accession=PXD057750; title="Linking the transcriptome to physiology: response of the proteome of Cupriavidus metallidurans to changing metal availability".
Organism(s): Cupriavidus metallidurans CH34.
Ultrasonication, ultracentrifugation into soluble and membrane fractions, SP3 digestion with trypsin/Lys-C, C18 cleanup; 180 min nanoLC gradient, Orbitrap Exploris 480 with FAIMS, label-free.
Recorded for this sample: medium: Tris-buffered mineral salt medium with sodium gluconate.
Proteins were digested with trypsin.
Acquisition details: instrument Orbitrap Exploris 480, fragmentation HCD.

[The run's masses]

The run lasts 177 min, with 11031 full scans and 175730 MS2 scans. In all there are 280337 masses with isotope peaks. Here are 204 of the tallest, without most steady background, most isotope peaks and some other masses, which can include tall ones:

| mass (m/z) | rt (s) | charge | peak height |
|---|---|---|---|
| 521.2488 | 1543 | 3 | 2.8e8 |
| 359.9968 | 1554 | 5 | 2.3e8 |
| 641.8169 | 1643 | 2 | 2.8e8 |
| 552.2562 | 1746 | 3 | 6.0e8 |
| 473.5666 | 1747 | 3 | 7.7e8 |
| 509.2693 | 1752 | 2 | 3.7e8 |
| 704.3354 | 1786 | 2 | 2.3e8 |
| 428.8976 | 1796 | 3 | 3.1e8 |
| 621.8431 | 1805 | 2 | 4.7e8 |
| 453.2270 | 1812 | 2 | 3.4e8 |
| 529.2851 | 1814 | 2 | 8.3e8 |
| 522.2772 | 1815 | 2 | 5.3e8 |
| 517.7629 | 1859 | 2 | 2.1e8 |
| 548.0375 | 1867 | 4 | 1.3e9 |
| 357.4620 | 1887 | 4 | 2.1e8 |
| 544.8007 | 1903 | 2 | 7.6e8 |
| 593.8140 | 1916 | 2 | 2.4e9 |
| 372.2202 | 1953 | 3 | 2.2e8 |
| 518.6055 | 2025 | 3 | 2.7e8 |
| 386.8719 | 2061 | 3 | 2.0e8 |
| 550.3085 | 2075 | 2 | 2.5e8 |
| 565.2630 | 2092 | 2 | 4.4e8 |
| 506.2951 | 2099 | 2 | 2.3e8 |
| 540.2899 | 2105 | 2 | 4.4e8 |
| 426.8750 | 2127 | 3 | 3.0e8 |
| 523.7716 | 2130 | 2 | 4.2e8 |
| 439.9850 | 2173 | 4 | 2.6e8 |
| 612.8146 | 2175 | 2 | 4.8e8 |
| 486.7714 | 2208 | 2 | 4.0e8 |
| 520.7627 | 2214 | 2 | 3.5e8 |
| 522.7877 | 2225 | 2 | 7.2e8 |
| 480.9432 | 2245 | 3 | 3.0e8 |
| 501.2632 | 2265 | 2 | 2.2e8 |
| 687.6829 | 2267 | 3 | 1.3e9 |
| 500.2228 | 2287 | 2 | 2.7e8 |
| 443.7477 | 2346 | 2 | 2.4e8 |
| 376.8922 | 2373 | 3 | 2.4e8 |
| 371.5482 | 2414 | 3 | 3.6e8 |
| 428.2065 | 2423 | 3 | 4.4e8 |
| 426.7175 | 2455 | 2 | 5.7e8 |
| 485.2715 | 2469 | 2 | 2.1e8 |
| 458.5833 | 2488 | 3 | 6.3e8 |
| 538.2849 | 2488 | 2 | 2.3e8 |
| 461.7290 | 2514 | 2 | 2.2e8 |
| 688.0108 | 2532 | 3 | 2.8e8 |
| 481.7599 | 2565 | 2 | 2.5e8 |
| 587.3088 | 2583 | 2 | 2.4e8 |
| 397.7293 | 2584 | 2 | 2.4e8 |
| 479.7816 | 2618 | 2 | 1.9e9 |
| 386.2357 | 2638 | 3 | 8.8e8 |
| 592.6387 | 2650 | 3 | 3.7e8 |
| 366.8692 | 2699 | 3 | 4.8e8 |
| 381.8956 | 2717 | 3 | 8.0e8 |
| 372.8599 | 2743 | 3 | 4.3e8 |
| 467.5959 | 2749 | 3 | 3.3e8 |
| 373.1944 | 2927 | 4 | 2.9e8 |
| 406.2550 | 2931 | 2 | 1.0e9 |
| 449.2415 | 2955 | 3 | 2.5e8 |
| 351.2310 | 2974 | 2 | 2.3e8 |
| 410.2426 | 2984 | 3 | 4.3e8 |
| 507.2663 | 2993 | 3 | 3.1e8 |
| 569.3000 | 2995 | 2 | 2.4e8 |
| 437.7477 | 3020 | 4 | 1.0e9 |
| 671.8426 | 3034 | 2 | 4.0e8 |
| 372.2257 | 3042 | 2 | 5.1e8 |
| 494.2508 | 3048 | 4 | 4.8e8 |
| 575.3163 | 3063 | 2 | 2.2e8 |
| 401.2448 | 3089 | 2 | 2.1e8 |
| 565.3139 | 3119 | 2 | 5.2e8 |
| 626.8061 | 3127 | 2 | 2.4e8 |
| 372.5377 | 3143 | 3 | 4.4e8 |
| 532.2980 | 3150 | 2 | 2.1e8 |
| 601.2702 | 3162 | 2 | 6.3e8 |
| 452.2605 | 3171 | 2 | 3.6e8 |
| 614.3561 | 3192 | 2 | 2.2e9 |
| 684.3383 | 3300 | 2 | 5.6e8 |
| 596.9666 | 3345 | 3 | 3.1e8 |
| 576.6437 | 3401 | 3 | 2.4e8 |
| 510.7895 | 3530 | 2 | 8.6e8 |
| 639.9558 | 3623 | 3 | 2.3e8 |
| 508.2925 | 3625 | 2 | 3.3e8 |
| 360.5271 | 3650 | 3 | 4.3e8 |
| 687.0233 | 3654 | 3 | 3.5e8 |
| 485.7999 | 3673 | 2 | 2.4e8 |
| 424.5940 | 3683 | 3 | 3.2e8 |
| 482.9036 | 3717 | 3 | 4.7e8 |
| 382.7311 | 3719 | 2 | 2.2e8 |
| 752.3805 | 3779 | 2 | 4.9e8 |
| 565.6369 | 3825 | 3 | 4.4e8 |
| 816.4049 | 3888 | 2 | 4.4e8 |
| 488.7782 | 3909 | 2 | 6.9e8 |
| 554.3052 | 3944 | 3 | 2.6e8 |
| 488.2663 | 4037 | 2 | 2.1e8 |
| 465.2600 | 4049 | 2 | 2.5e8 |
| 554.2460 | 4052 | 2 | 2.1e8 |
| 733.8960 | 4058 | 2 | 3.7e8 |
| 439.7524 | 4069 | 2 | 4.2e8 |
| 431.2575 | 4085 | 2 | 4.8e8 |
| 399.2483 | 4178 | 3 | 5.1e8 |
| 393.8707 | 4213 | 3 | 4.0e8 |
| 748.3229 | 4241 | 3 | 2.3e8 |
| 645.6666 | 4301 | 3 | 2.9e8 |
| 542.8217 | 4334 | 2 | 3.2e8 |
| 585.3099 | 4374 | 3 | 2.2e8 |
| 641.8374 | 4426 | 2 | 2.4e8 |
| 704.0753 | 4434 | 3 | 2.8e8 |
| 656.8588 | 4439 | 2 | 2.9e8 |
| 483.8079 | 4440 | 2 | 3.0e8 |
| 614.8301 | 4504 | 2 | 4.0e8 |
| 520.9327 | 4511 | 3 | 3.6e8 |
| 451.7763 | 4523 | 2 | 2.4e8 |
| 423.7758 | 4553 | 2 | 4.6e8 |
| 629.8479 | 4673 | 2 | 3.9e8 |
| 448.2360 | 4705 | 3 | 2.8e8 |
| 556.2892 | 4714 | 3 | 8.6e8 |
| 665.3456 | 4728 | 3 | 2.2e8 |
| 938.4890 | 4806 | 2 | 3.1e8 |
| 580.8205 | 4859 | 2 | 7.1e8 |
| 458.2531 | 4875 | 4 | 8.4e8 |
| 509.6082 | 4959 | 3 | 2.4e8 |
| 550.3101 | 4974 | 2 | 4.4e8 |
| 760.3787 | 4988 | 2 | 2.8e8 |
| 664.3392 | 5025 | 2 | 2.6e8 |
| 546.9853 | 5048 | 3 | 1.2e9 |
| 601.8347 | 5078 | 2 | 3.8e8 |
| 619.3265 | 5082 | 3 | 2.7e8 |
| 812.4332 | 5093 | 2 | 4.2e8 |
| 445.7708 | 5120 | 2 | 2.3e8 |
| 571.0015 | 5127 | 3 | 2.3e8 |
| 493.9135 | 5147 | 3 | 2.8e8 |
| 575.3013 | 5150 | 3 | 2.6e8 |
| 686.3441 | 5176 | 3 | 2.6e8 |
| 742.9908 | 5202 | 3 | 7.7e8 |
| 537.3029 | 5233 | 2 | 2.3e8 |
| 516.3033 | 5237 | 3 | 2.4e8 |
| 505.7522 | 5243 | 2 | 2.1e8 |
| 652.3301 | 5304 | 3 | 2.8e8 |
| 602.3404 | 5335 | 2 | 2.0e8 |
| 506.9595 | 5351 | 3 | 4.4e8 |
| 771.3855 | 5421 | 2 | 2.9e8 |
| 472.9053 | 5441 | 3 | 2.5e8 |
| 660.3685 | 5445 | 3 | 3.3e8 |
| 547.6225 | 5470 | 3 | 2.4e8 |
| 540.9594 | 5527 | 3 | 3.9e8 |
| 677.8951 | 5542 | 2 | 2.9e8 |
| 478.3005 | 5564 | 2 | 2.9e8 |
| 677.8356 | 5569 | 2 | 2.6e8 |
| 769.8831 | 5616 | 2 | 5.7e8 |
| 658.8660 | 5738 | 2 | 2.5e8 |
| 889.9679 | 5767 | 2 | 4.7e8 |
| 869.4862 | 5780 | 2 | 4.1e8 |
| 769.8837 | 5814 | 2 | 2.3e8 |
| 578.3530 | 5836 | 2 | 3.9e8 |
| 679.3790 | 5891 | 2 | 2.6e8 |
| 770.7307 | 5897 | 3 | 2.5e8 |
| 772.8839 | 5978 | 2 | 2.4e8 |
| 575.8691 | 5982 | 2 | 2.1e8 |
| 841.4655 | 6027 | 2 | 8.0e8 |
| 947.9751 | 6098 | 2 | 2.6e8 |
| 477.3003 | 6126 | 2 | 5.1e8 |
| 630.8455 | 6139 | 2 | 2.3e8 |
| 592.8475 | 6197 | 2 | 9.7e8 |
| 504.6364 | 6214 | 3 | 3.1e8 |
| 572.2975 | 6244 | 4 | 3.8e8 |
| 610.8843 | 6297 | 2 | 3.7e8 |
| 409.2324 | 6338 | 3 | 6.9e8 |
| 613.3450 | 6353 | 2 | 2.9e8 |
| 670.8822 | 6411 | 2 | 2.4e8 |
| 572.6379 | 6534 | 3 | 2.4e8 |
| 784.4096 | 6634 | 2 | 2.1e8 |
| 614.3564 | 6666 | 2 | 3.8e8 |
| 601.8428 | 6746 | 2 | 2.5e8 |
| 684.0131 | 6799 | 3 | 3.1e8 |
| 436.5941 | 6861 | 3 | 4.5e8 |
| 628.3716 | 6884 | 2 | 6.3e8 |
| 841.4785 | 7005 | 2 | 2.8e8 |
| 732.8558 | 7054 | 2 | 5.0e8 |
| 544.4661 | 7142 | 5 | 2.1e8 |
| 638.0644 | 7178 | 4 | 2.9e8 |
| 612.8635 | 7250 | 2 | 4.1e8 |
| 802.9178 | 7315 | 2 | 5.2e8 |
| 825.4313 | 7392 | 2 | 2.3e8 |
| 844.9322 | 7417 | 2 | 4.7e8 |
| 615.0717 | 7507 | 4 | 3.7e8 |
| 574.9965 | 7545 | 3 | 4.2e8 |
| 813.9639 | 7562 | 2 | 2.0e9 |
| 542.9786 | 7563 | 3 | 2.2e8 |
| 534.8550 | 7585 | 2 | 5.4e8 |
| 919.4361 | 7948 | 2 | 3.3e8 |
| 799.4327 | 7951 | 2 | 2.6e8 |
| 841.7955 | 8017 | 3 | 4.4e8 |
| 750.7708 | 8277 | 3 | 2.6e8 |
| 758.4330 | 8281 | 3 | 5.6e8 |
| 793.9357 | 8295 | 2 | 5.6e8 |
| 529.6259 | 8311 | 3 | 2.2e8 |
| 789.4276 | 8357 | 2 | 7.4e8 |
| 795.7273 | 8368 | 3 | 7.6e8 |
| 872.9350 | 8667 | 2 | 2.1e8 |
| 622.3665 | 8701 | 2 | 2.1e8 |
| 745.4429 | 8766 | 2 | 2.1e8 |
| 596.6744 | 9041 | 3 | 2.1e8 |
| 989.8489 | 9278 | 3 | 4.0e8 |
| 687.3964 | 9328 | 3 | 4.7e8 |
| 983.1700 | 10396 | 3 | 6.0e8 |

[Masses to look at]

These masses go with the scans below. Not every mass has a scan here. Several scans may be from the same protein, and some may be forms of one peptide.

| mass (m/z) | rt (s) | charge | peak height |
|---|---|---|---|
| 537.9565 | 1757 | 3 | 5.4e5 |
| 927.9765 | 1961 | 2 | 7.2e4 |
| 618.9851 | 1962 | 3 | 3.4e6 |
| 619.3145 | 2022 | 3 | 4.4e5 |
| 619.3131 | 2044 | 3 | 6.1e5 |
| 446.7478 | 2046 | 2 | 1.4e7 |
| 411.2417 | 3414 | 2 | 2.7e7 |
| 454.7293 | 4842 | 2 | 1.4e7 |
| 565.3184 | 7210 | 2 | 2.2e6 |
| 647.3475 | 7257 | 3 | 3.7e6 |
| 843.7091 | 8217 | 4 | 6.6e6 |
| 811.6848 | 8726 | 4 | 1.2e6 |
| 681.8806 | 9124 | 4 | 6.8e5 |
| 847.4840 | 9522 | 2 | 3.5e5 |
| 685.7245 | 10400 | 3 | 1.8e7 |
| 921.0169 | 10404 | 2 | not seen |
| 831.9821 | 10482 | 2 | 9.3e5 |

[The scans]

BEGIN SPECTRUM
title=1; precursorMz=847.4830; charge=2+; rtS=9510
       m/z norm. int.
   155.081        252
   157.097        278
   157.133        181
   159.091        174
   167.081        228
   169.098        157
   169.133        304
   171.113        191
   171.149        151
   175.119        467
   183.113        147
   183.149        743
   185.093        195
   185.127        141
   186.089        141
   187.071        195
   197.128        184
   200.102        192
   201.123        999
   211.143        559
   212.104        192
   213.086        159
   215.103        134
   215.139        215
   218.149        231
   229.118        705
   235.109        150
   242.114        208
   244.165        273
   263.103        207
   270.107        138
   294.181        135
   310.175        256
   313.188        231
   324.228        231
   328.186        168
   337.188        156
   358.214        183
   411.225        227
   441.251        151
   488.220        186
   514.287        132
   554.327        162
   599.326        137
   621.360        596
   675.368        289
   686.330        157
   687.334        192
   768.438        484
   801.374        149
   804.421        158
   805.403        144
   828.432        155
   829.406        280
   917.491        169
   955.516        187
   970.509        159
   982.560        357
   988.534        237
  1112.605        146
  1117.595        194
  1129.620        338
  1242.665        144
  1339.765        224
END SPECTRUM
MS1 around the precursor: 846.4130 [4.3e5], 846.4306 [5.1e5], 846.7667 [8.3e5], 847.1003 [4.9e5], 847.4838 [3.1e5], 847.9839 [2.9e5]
Peptide: IGPSPLFTIFPLTYK (0.99)
Peaks accounted for:
171.11  b2
310.18  y2
337.19  b4-H2O
411.23  y3
621.36  y5
768.44  y6
982.56  y8
1112.61  y9-NH3
1129.62  y9
1339.77  y11

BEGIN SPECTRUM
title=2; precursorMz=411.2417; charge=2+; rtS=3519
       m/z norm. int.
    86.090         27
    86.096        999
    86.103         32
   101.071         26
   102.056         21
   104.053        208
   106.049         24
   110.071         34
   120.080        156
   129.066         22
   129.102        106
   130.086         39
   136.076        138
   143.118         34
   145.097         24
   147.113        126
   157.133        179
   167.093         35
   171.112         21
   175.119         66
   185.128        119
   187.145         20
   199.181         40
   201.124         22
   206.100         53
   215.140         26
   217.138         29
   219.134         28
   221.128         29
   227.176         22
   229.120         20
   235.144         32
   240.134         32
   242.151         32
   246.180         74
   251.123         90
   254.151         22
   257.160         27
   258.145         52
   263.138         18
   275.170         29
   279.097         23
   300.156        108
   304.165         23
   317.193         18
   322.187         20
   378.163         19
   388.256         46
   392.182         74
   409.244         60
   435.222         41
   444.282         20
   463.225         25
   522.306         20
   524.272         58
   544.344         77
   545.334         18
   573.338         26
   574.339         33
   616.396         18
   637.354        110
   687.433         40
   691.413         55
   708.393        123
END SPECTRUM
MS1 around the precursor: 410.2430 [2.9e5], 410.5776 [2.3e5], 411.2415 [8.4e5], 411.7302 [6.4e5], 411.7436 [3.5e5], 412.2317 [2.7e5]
Peptide: LALDYVK (0.99)
Peaks accounted for:
86.10  immonium L/I
129.10  y1-H2O
130.09  y1-NH3
136.08  immonium Y
147.11  y1
157.13  a2
185.13  b2
201.12  int LD-CO
229.12  int LD
235.14  int YV-CO
246.18  y2
263.14  int YV
279.10  int DY
300.16  int ALD
378.16  int DYV
392.18  int LDY
409.24  y3
524.27  y4
637.35  y5
708.39  y6

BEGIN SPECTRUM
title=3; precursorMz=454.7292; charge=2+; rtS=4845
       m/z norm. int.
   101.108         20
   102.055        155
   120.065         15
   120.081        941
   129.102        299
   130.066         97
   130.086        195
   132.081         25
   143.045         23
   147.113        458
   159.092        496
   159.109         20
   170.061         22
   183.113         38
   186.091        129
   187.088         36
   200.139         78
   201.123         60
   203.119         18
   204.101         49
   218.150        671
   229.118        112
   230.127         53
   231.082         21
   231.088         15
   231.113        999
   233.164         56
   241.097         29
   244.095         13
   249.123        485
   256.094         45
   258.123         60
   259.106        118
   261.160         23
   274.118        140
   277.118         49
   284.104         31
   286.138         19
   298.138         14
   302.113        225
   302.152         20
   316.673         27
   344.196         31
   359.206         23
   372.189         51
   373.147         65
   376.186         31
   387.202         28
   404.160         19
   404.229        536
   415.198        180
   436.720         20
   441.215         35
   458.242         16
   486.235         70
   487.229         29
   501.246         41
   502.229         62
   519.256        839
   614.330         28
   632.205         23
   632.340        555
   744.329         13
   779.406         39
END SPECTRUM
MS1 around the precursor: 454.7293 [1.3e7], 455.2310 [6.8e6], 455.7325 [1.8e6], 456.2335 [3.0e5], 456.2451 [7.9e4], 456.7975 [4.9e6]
Peptide: EFLDWAK (0.99)
Peaks accounted for:
101.11  immonium K
102.06  a1
120.08  immonium F
129.10  y1-H2O
130.09  y1-NH3
147.11  y1
159.09  immonium W
200.14  y2-H2O
201.12  y2-NH3
218.15  y2
229.12  int LD
230.13  int WA-CO
233.16  int FL-CO
249.12  a2
258.12  int WA
259.11  b2-H2O
261.16  int FL
274.12  int DW-CO
277.12  b2
302.11  int DW
316.67  y5^2
372.19  b3-H2O
373.15  int DWA
376.19  int FLD
387.20  y3-NH3
404.23  y3
415.20  int LDW
486.24  int LDWA
501.25  y4-H2O
502.23  y4-NH3
519.26  y4
614.33  y5-H2O
632.34  y5
744.33  b6-H2O
779.41  y6

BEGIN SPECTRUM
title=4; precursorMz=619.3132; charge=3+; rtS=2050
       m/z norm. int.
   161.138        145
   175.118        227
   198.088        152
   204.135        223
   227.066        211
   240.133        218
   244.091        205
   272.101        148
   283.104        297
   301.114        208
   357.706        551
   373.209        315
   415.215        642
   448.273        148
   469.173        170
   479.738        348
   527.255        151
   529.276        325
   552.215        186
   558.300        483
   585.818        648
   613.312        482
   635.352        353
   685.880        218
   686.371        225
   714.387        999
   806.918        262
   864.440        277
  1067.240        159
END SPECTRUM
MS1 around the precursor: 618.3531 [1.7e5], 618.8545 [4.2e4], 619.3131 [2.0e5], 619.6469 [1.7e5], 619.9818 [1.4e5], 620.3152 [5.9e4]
Peptide: QDGQGTVIVEN[Deamidated]RPGASAR (0.98)
Peaks accounted for:
175.12  y1
227.07  b2-NH3
244.09  b2
283.10  b3-H2O
301.11  b3
357.71  y7^2
415.22  y8^2
469.17  b5-NH3
479.74  y9^2
529.28  y10^2
558.30  y6
585.82  y11^2
613.31  precursor-H2O^3
635.35  y12^2
685.88  y13^2
714.39  y7
806.92  y16^2
864.44  y17^2

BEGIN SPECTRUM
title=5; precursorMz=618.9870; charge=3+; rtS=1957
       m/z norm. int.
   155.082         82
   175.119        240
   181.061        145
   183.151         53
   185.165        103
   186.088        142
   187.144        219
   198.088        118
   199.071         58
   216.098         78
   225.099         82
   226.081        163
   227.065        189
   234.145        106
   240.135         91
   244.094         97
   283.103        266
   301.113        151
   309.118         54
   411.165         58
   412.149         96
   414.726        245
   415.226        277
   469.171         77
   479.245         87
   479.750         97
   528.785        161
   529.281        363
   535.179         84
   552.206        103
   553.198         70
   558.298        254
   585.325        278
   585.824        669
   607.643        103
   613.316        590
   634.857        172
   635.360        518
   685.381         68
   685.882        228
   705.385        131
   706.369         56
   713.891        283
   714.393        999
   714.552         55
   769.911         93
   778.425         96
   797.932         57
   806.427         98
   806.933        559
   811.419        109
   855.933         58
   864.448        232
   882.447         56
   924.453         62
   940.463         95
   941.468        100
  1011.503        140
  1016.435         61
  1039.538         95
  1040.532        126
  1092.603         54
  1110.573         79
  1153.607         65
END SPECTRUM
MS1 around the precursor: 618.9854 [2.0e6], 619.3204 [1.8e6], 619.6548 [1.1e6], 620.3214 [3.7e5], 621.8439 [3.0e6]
Against scan 4, the neutral mass is about 0.98 Da lighter. Shared peaks include scan 4's b2, b3, y1, y6 and y7. Moved by the same mass, divided by the ion's charge: scan 4's y8^2 to 414.73, y9^2 to 479.25, y10^2 to 528.79, y11^2 to 585.33, y12^2 to 634.86.
Peptide: QDGQGTVIVENRPGASAR (0.99)
Peaks accounted for:
155.08  int PG
175.12  y1
186.09  int GQ
216.10  a2
226.08  b2-H2O
227.07  b2-NH3
244.09  b2
283.10  b3-H2O
301.11  b3
411.17  b4-H2O
412.15  b4-NH3
414.73  y8^2
469.17  b5-NH3
479.25  y9^2
479.75  y9^2 13C
528.79  y10^2
558.30  y6
585.33  y11^2
613.32  precursor-NH3^3
634.86  y12^2
685.38  y13^2
705.39  y14-NH3^2
713.89  y14^2
714.39  y7
797.93  y16-NH3^2
806.43  y16^2
811.42  y8-NH3
940.46  y9-NH3
941.47  y9-NH3 13C
1039.54  y10-NH3

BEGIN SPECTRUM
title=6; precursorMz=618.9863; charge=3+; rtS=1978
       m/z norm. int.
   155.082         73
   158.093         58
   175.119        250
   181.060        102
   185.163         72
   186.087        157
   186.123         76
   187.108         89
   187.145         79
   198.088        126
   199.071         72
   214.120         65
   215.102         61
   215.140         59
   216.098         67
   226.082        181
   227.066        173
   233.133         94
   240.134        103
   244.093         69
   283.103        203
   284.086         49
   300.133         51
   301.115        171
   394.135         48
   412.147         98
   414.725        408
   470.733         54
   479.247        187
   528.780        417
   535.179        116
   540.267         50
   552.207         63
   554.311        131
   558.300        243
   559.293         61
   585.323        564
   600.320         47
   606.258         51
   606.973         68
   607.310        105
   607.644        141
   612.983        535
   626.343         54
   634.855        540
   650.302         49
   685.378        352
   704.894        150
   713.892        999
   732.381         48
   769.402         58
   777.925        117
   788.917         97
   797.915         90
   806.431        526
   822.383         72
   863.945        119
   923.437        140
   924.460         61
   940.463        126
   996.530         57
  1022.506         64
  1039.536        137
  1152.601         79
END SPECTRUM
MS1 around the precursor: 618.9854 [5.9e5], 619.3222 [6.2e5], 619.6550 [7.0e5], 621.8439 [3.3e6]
The same precursor as scan 5 and at about the same time. Recurring here: scan 5's y8^2, y9^2, y10^2, y11^2, y12^2, y13^2, y14^2 and y16^2.
Peptide: QDGQGTVIVENRPGASAR (0.99)
Peaks accounted for:
155.08  int PG
158.09  y1-NH3
175.12  y1
186.09  int GQ
216.10  a2
226.08  b2-H2O
227.07  b2-NH3
244.09  b2
283.10  b3-H2O
284.09  b3-NH3
301.12  b3
412.15  b4-NH3
414.73  y8^2
470.73  y9-NH3^2
479.25  y9^2
528.78  y10^2
558.30  y6
585.32  y11^2
612.98  precursor-H2O^3
626.34  y12-NH3^2
634.86  y12^2
685.38  y13^2
713.89  y14^2
769.40  y15-NH3^2
777.93  y15^2
797.92  y16-NH3^2
806.43  y16^2
863.95  y17^2
940.46  y9-NH3
1039.54  y10-NH3
1152.60  y11-NH3

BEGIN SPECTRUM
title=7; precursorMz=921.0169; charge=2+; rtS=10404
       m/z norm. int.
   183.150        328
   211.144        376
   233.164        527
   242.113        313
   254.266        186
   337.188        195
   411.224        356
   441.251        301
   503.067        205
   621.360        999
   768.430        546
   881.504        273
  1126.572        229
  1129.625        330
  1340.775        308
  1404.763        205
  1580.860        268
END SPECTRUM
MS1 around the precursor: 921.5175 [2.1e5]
Against scan 1, this peptide measures about 147.07 Da heavier. Recurring here: scan 1's y3, y5, y6 and y9.
Peptide: FIGPSPLFTIFPLTYK (0.90)
Peaks accounted for:
183.15  int PL-CO
211.14  int PL
233.16  a2
242.11  int GPS
411.22  y3
621.36  y5
768.43  y6
881.50  y7
1129.63  y9
1580.86  y14

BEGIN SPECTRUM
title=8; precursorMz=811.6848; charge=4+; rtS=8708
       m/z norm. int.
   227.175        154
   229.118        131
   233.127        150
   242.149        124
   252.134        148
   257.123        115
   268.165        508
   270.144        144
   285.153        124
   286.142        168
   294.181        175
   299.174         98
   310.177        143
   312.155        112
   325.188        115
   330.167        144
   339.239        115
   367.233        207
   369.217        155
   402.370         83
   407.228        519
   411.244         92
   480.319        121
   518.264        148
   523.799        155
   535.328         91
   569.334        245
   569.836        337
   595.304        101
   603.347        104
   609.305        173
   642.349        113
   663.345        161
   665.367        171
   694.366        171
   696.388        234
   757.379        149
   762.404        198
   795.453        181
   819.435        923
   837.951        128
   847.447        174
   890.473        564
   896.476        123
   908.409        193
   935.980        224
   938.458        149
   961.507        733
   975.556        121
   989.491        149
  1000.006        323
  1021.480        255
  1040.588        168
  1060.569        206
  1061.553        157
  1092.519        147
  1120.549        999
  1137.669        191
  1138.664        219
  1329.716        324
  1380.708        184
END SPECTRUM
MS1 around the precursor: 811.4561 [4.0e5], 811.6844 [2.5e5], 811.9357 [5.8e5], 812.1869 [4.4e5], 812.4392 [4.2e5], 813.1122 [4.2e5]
Peptide: LSYDADKDLVPVAVLTDVPTAVAAGVQQPYK (0.90)
Peaks accounted for:
229.12  int DL
242.15  int AVA
252.13  int PTA-H2O
257.12  int QQ
268.17  int PVA
270.14  int PTA
285.15  int GVQ
310.18  y2
312.16  int DVP
330.17  int LTD
367.23  int VPVA
407.23  y3
480.32  int PVAVL
518.26  y4-NH3
609.31  b11^2
663.35  y5
665.37  y13^2
694.37  b13^2
762.40  y6
819.44  y7
890.47  y8
908.41  b8
961.51  y9
1021.48  b9
1060.57  y10
1120.55  b10
1329.72  y13

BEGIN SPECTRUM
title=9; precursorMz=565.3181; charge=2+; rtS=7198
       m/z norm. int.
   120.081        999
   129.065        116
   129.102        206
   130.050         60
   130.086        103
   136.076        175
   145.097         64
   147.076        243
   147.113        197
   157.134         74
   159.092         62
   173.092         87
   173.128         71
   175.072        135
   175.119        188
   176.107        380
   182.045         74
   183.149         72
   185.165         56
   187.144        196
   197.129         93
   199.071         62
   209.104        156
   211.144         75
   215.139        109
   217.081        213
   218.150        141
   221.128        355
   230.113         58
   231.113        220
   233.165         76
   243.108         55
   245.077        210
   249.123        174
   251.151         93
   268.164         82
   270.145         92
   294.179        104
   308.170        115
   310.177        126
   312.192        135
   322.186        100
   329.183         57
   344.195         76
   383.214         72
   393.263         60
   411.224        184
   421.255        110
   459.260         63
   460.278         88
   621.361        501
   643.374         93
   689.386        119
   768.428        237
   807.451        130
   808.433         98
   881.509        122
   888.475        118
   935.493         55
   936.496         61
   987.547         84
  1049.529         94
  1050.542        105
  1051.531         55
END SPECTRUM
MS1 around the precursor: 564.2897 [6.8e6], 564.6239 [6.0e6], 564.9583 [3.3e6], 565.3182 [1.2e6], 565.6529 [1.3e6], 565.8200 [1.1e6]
Relative to scan 1, the neutral mass is about 564.33 Da lighter. Shared peaks include scan 1's y2, y3, y5 and y6.
Peptide: FTIFPLTYK (0.99)
Peaks accounted for:
120.08  immonium F
129.10  y1-H2O
130.09  y1-NH3
136.08  immonium Y
147.11  y1
221.13  a2
231.11  b2-H2O
249.12  b2
294.18  int PLT-H2O
310.18  y2
312.19  int PLT
344.20  b3-H2O
411.22  y3
459.26  int TIFP
621.36  y5
768.43  y6
881.51  y7

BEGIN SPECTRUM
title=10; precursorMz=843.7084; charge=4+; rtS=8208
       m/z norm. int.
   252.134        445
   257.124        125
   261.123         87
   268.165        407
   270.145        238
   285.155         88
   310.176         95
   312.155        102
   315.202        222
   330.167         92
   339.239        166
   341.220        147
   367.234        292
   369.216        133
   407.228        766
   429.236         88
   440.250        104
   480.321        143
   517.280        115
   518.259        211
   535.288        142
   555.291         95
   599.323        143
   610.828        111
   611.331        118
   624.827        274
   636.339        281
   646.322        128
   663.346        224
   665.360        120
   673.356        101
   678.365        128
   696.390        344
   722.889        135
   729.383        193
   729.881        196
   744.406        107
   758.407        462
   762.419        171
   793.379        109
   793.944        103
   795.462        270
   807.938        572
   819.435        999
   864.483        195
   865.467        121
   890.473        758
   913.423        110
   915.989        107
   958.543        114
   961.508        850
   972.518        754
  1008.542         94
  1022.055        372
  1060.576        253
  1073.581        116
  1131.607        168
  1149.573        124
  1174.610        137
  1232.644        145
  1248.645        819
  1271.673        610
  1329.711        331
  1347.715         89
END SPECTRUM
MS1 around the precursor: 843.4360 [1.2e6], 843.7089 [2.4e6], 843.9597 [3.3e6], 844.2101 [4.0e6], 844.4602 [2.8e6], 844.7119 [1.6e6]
Relative to scan 8, this peptide measures about 128.09 Da heavier. The peaks in common include that scan's y5, y6, y7, y8, y9, y10, y13 and y13^2. Moved by the same mass, divided by the ion's charge: that scan's b9 to 1149.57 (b10 here), b10 to 1248.65 (b11 here), b11^2 to 673.36 (b12^2 here), b13^2 to 758.41 (b14^2 here).
Peptide: KLSYDADKDLVPVAVLTDVPTAVAAGVQQPYK (0.99)
Peaks accounted for:
252.13  int PTA-H2O
257.12  int QQ
261.12  int PY
268.17  int PVA
270.15  int PTA
285.16  int GVQ
310.18  y2
312.16  int DVP
330.17  int LTD
367.23  int VPVA
369.22  int VPTA
407.23  y3
429.24  int VLTD
440.25  int PTAVA
480.32  int PVAVL
517.28  y4-H2O
518.26  y4-NH3
535.29  y4
624.83  b11^2
646.32  y5-NH3
663.35  y5
665.36  y13^2
673.36  b12^2
722.89  b13^2
758.41  b14^2
762.42  y6
793.38  b7
807.94  b15^2
819.44  y7
864.48  b16^2
890.47  y8
961.51  y9
972.52  b18^2
1022.06  b19^2
1060.58  y10
1131.61  y11
1149.57  b10
1248.65  b11
1329.71  y13

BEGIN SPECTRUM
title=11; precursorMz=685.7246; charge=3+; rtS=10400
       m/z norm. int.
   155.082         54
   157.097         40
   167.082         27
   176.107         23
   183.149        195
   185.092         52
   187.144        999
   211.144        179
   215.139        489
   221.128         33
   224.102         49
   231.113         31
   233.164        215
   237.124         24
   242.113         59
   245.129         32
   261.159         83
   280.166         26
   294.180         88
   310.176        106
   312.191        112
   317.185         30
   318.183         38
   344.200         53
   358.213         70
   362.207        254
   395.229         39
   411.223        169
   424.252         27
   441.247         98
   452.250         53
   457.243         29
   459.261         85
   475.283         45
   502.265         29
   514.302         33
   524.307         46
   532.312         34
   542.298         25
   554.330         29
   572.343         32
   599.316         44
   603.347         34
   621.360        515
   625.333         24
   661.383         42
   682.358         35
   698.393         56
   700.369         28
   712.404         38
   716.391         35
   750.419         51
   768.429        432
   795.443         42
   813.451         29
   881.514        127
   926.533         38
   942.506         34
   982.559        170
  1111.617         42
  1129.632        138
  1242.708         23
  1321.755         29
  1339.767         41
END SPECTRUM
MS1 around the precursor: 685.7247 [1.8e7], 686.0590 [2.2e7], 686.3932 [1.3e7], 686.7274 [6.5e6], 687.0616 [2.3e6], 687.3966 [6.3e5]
Against scan 7, the neutral mass is about 214.13 Da heavier. Recurring here: scan 7's y3, y5, y6, y7 and y9.
Peptide: TIFIGPSPLFTIFPLTYK (0.99)
Peaks accounted for:
155.08  int GP
157.10  int PS-CO
167.08  int PS-H2O
183.15  int PL-CO
185.09  int PS
187.14  a2
211.14  int PL
215.14  b2
224.10  int GPS-H2O
233.16  int IF-CO
242.11  int GPS
245.13  int FP
261.16  int IF
294.18  int PLT-H2O
310.18  y2
312.19  int PLT
318.18  int FIG
344.20  b3-H2O
358.21  int PLF
362.21  b3
395.23  int PSPL
411.22  y3
459.26  int PLFT
514.30  b5-H2O
524.31  y4
532.31  b5
542.30  int PSPLF
572.34  int PLFTI
603.35  y5-H2O
621.36  y5
661.38  y11-H2O^2
698.39  b7-H2O
716.39  b7
750.42  y6-H2O
768.43  y6
795.44  b8-H2O
813.45  b8
881.51  y7
926.53  b9
982.56  y8
1111.62  y9-H2O
1129.63  y9
1242.71  y10
1321.76  y11-H2O
1339.77  y11

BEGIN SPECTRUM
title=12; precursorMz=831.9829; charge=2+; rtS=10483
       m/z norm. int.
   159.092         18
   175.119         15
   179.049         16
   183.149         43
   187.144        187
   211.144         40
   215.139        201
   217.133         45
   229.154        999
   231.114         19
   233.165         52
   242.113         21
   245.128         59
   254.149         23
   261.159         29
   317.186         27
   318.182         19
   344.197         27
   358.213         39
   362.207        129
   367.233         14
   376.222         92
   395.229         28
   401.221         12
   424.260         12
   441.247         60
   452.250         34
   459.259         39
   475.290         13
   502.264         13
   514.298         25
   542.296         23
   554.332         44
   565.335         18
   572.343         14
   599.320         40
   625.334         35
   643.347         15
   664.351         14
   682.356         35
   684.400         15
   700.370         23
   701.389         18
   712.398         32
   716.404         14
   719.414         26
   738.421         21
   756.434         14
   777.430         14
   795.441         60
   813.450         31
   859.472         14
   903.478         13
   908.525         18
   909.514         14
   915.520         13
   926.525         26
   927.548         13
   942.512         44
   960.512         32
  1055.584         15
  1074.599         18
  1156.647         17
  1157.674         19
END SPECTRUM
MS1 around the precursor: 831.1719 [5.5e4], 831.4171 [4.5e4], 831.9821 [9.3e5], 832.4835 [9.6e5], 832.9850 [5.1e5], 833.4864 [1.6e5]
Relative to scan 11, this peptide measures about 392.20 Da lighter. The peaks in common include scan 11's b2, b3, b8 and b9. Moved by the same mass: that scan's y5 to 229.15 (y2 here), y6 to 376.22 (y3 here).
Peptide: TIFIGPSPLFTIFPL (0.99)
Peaks accounted for:
187.14  a2
211.14  y2-H2O
215.14  b2
217.13  int FP-CO
229.15  y2
233.17  int IF-CO
242.11  int GPS
245.13  int FP
261.16  int IF
318.18  int FIG
344.20  b3-H2O
358.21  y3-H2O
362.21  b3
376.22  y3
395.23  int PSPL
459.26  int PLFT
475.29  b4
514.30  b5-H2O
542.30  int PSPLF
572.34  y5-H2O
643.35  int PSPLFT
719.41  y6-H2O
795.44  b8-H2O
813.45  b8
908.53  b9-H2O
926.53  b9
1055.58  b10-H2O
1156.65  b11-H2O

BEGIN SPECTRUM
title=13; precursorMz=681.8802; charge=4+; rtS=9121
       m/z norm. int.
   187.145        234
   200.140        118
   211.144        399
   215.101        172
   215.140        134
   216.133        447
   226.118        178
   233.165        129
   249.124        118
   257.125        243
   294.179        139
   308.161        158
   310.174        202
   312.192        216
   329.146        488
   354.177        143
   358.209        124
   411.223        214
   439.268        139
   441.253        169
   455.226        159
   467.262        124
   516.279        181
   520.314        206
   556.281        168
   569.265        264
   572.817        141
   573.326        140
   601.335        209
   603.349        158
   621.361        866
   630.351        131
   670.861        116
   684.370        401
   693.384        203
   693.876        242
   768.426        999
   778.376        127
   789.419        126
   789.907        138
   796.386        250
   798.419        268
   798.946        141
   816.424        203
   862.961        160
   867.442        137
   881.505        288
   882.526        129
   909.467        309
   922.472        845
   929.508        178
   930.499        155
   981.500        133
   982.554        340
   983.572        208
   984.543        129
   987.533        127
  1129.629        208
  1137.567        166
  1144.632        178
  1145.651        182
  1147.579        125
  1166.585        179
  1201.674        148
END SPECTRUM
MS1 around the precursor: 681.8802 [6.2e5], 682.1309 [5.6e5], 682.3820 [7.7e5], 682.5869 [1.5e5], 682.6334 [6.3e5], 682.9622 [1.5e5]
Relative to scan 11, the neutral mass is about 669.34 Da heavier. The peaks in common include that scan's y2, y3, y5, y6, y7, y8 and y9. Moved by the same mass: scan 11's b5 to 1201.67 (b11 here).
Peptide: SKPDGK[Carbamidomethyl]TIFIGPSPLFTIFPLTYK (0.65)
Peaks accounted for:
216.13  b2
294.18  int PLT-H2O
310.17  y2
312.19  int PLT
358.21  int PLF
411.22  y3
441.25  y7^2
455.23  int PDGK[Carbamidomethyl]
516.28  b9^2
572.82  b10^2
601.34  b11^2
603.35  y5-H2O
621.36  y5
684.37  b13-H2O^2
693.38  b13^2
768.43  y6
862.96  b16-H2O^2
867.44  b8-NH3
881.51  y7
982.55  y8
1129.63  y9
1144.63  b10
1201.67  b11

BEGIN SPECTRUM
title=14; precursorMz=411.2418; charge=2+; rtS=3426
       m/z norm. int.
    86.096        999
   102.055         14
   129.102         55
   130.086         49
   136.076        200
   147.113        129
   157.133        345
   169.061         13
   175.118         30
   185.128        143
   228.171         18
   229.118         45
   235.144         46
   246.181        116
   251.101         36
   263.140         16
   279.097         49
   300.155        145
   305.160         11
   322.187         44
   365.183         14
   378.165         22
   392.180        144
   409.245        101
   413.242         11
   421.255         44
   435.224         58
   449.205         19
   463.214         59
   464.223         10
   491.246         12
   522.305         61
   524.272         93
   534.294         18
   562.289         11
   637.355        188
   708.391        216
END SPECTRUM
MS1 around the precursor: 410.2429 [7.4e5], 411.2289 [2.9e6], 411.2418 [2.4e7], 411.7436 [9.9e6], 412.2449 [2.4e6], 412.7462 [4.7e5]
The same precursor as scan 2, but 2 min earlier. Recurring here: that scan's b2, y1, y2, y3, y4, y5 and y6.
Peptide: LALDYVK (0.99)
Peaks accounted for:
86.10  immonium L/I
129.10  y1-H2O
130.09  y1-NH3
136.08  immonium Y
147.11  y1
157.13  a2
185.13  b2
228.17  y2-H2O
229.12  int LD
235.14  int YV-CO
246.18  y2
251.10  int DY-CO
263.14  int YV
279.10  int DY
300.16  int ALD
378.17  int DYV
392.18  int LDY
409.25  y3
413.24  b4
524.27  y4
637.36  y5
708.39  y6

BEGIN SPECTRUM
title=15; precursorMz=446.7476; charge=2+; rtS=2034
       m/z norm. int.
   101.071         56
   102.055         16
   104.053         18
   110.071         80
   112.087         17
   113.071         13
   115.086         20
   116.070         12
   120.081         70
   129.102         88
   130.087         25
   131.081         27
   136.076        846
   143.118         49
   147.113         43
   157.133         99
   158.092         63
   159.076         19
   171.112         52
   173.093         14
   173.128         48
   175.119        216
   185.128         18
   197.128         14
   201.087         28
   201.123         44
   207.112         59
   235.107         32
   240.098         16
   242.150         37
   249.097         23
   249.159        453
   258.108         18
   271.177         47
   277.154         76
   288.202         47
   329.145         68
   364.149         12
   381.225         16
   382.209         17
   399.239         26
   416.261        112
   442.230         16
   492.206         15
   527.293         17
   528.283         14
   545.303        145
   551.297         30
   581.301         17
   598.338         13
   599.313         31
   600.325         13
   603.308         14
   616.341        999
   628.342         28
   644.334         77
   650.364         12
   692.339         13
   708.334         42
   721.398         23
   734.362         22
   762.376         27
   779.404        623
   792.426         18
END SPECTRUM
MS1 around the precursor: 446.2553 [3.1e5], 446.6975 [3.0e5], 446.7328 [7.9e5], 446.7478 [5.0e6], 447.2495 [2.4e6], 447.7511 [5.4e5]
Peptide: IYAEQLR (0.99)
Peaks accounted for:
101.07  immonium Q
102.06  immonium E
112.09  immonium R-NH3
136.08  immonium Y
158.09  y1-NH3
173.09  int AE-CO
175.12  y1
201.09  int AE
207.11  int YA-CO
235.11  int YA
240.10  int EQ-H2O
249.16  a2
258.11  int EQ
271.18  y2-NH3
277.15  b2
288.20  y2
329.15  int AEQ
364.15  int YAE
399.24  y3-NH3
416.26  y3
442.23  int AEQL
492.21  int YAEQ
527.29  y4-H2O
545.30  y4
599.31  y5-NH3
616.34  y5
762.38  y6-NH3
779.40  y6
Probable co-eluting peptide: VAAVYGGVR, charge 2, m/z 446.26; its peaks: b2 171.11, b3 242.15, y5 551.30, y6 650.36, y7 721.40

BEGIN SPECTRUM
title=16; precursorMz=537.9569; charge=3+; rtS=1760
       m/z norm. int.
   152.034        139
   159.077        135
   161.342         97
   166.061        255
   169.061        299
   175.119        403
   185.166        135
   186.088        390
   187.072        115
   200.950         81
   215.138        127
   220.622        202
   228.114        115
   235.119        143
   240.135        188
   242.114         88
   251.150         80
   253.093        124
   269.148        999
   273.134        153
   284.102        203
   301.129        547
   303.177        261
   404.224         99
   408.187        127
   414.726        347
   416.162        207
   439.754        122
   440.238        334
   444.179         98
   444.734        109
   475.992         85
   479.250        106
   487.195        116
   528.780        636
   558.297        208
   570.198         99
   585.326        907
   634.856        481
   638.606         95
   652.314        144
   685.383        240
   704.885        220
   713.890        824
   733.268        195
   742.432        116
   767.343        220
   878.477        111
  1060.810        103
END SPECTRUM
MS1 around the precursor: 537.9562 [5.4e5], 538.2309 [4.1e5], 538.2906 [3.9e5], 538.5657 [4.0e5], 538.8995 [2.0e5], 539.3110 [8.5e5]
Compared with scan 6, the neutral mass is about 243.09 Da lighter. The peaks in common include that scan's y6, y8^2, y9^2, y10^2, y11^2, y12^2, y13^2 and y14^2.
Peptide: GQGTVIVENRPGASAR (0.99)
Peaks accounted for:
159.08  int GT
169.06  b2-NH3
175.12  y1
186.09  b2
404.22  y4
414.73  y8^2
479.25  y9^2
528.78  y10^2
558.30  y6
585.33  y11^2
634.86  y12^2
685.38  y13^2
704.89  y14-H2O^2
713.89  y14^2

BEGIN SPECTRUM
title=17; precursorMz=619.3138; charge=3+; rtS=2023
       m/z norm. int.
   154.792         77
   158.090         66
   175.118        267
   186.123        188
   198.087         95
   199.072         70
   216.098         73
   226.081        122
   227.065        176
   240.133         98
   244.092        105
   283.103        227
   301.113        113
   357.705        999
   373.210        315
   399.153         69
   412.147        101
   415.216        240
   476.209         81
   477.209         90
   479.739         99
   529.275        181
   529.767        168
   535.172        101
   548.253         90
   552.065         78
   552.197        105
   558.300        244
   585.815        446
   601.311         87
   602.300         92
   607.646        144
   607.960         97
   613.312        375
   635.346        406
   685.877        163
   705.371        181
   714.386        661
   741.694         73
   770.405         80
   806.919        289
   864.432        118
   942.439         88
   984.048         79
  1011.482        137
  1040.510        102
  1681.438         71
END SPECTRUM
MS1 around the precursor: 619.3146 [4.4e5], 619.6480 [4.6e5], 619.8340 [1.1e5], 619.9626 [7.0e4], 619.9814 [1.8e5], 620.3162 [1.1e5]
The same precursor as scan 4 and at about the same time. Shared peaks include that scan's y8^2, y9^2, y10^2, y11^2, y12^2, y13^2, y16^2 and y17^2.
Peptide: QDGQGTVIVEN[Deamidated]RPGASAR (0.99)
Peaks accounted for:
158.09  y1-NH3
175.12  y1
216.10  a2
226.08  b2-H2O
227.07  b2-NH3
244.09  b2
283.10  b3-H2O
301.11  b3
357.71  y7^2
412.15  b4-NH3
415.22  y8^2
479.74  y9^2
529.28  y10^2
558.30  y6
585.82  y11^2
613.31  precursor-H2O^3
635.35  y12^2
685.88  y13^2
705.37  y14-H2O^2
714.39  y14^2
806.92  y16^2
864.43  y17^2
1040.51  y10-NH3

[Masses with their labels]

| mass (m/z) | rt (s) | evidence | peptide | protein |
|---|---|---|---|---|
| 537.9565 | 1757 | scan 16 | GQGTVIVENRPGASAR | bug |
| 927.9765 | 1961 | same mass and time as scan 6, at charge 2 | QDGQGTVIVENRPGASAR | bug |
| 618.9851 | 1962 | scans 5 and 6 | QDGQGTVIVENRPGASAR | bug |
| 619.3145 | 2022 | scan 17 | QDGQGTVIVEN[Deamidated]RPGASAR | bug |
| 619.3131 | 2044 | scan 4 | QDGQGTVIVEN[Deamidated]RPGASAR | bug |
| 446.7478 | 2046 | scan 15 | IYAEQLR | bug |
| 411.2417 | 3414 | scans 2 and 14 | LALDYVK | bug |
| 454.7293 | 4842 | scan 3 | EFLDWAK | bug |
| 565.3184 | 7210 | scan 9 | FTIFPLTYK | bug |
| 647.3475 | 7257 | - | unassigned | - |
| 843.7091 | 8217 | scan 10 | KLSYDADKDLVPVAVLTDVPTAVAAGVQQPYK | bug |
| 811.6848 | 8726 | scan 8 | LSYDADKDLVPVAVLTDVPTAVAAGVQQPYK | bug |
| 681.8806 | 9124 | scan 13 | SKPDGK[Carbamidomethyl]TIFIGPSPLFTIFPLTYK (uncertain) | bug, if the peptide is right |
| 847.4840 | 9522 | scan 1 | IGPSPLFTIFPLTYK | bug |
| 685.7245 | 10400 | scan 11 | TIFIGPSPLFTIFPLTYK | bug |
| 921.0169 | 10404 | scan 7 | FIGPSPLFTIFPLTYK | bug |
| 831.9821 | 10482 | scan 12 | TIFIGPSPLFTIFPL | bug |

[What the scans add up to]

- Scans 1, 2, 3, 4, 5, 6, 7, 8, 9, 10, 11, 12, 14, 15, 16 and 17: 12 peptides of Extra-cytoplasmic Solute Receptor (bug, Q1LMH8). These scans cover residues 54-85, 93-142 and 146-152 of its 330 residues. Scan 13 may belong here too.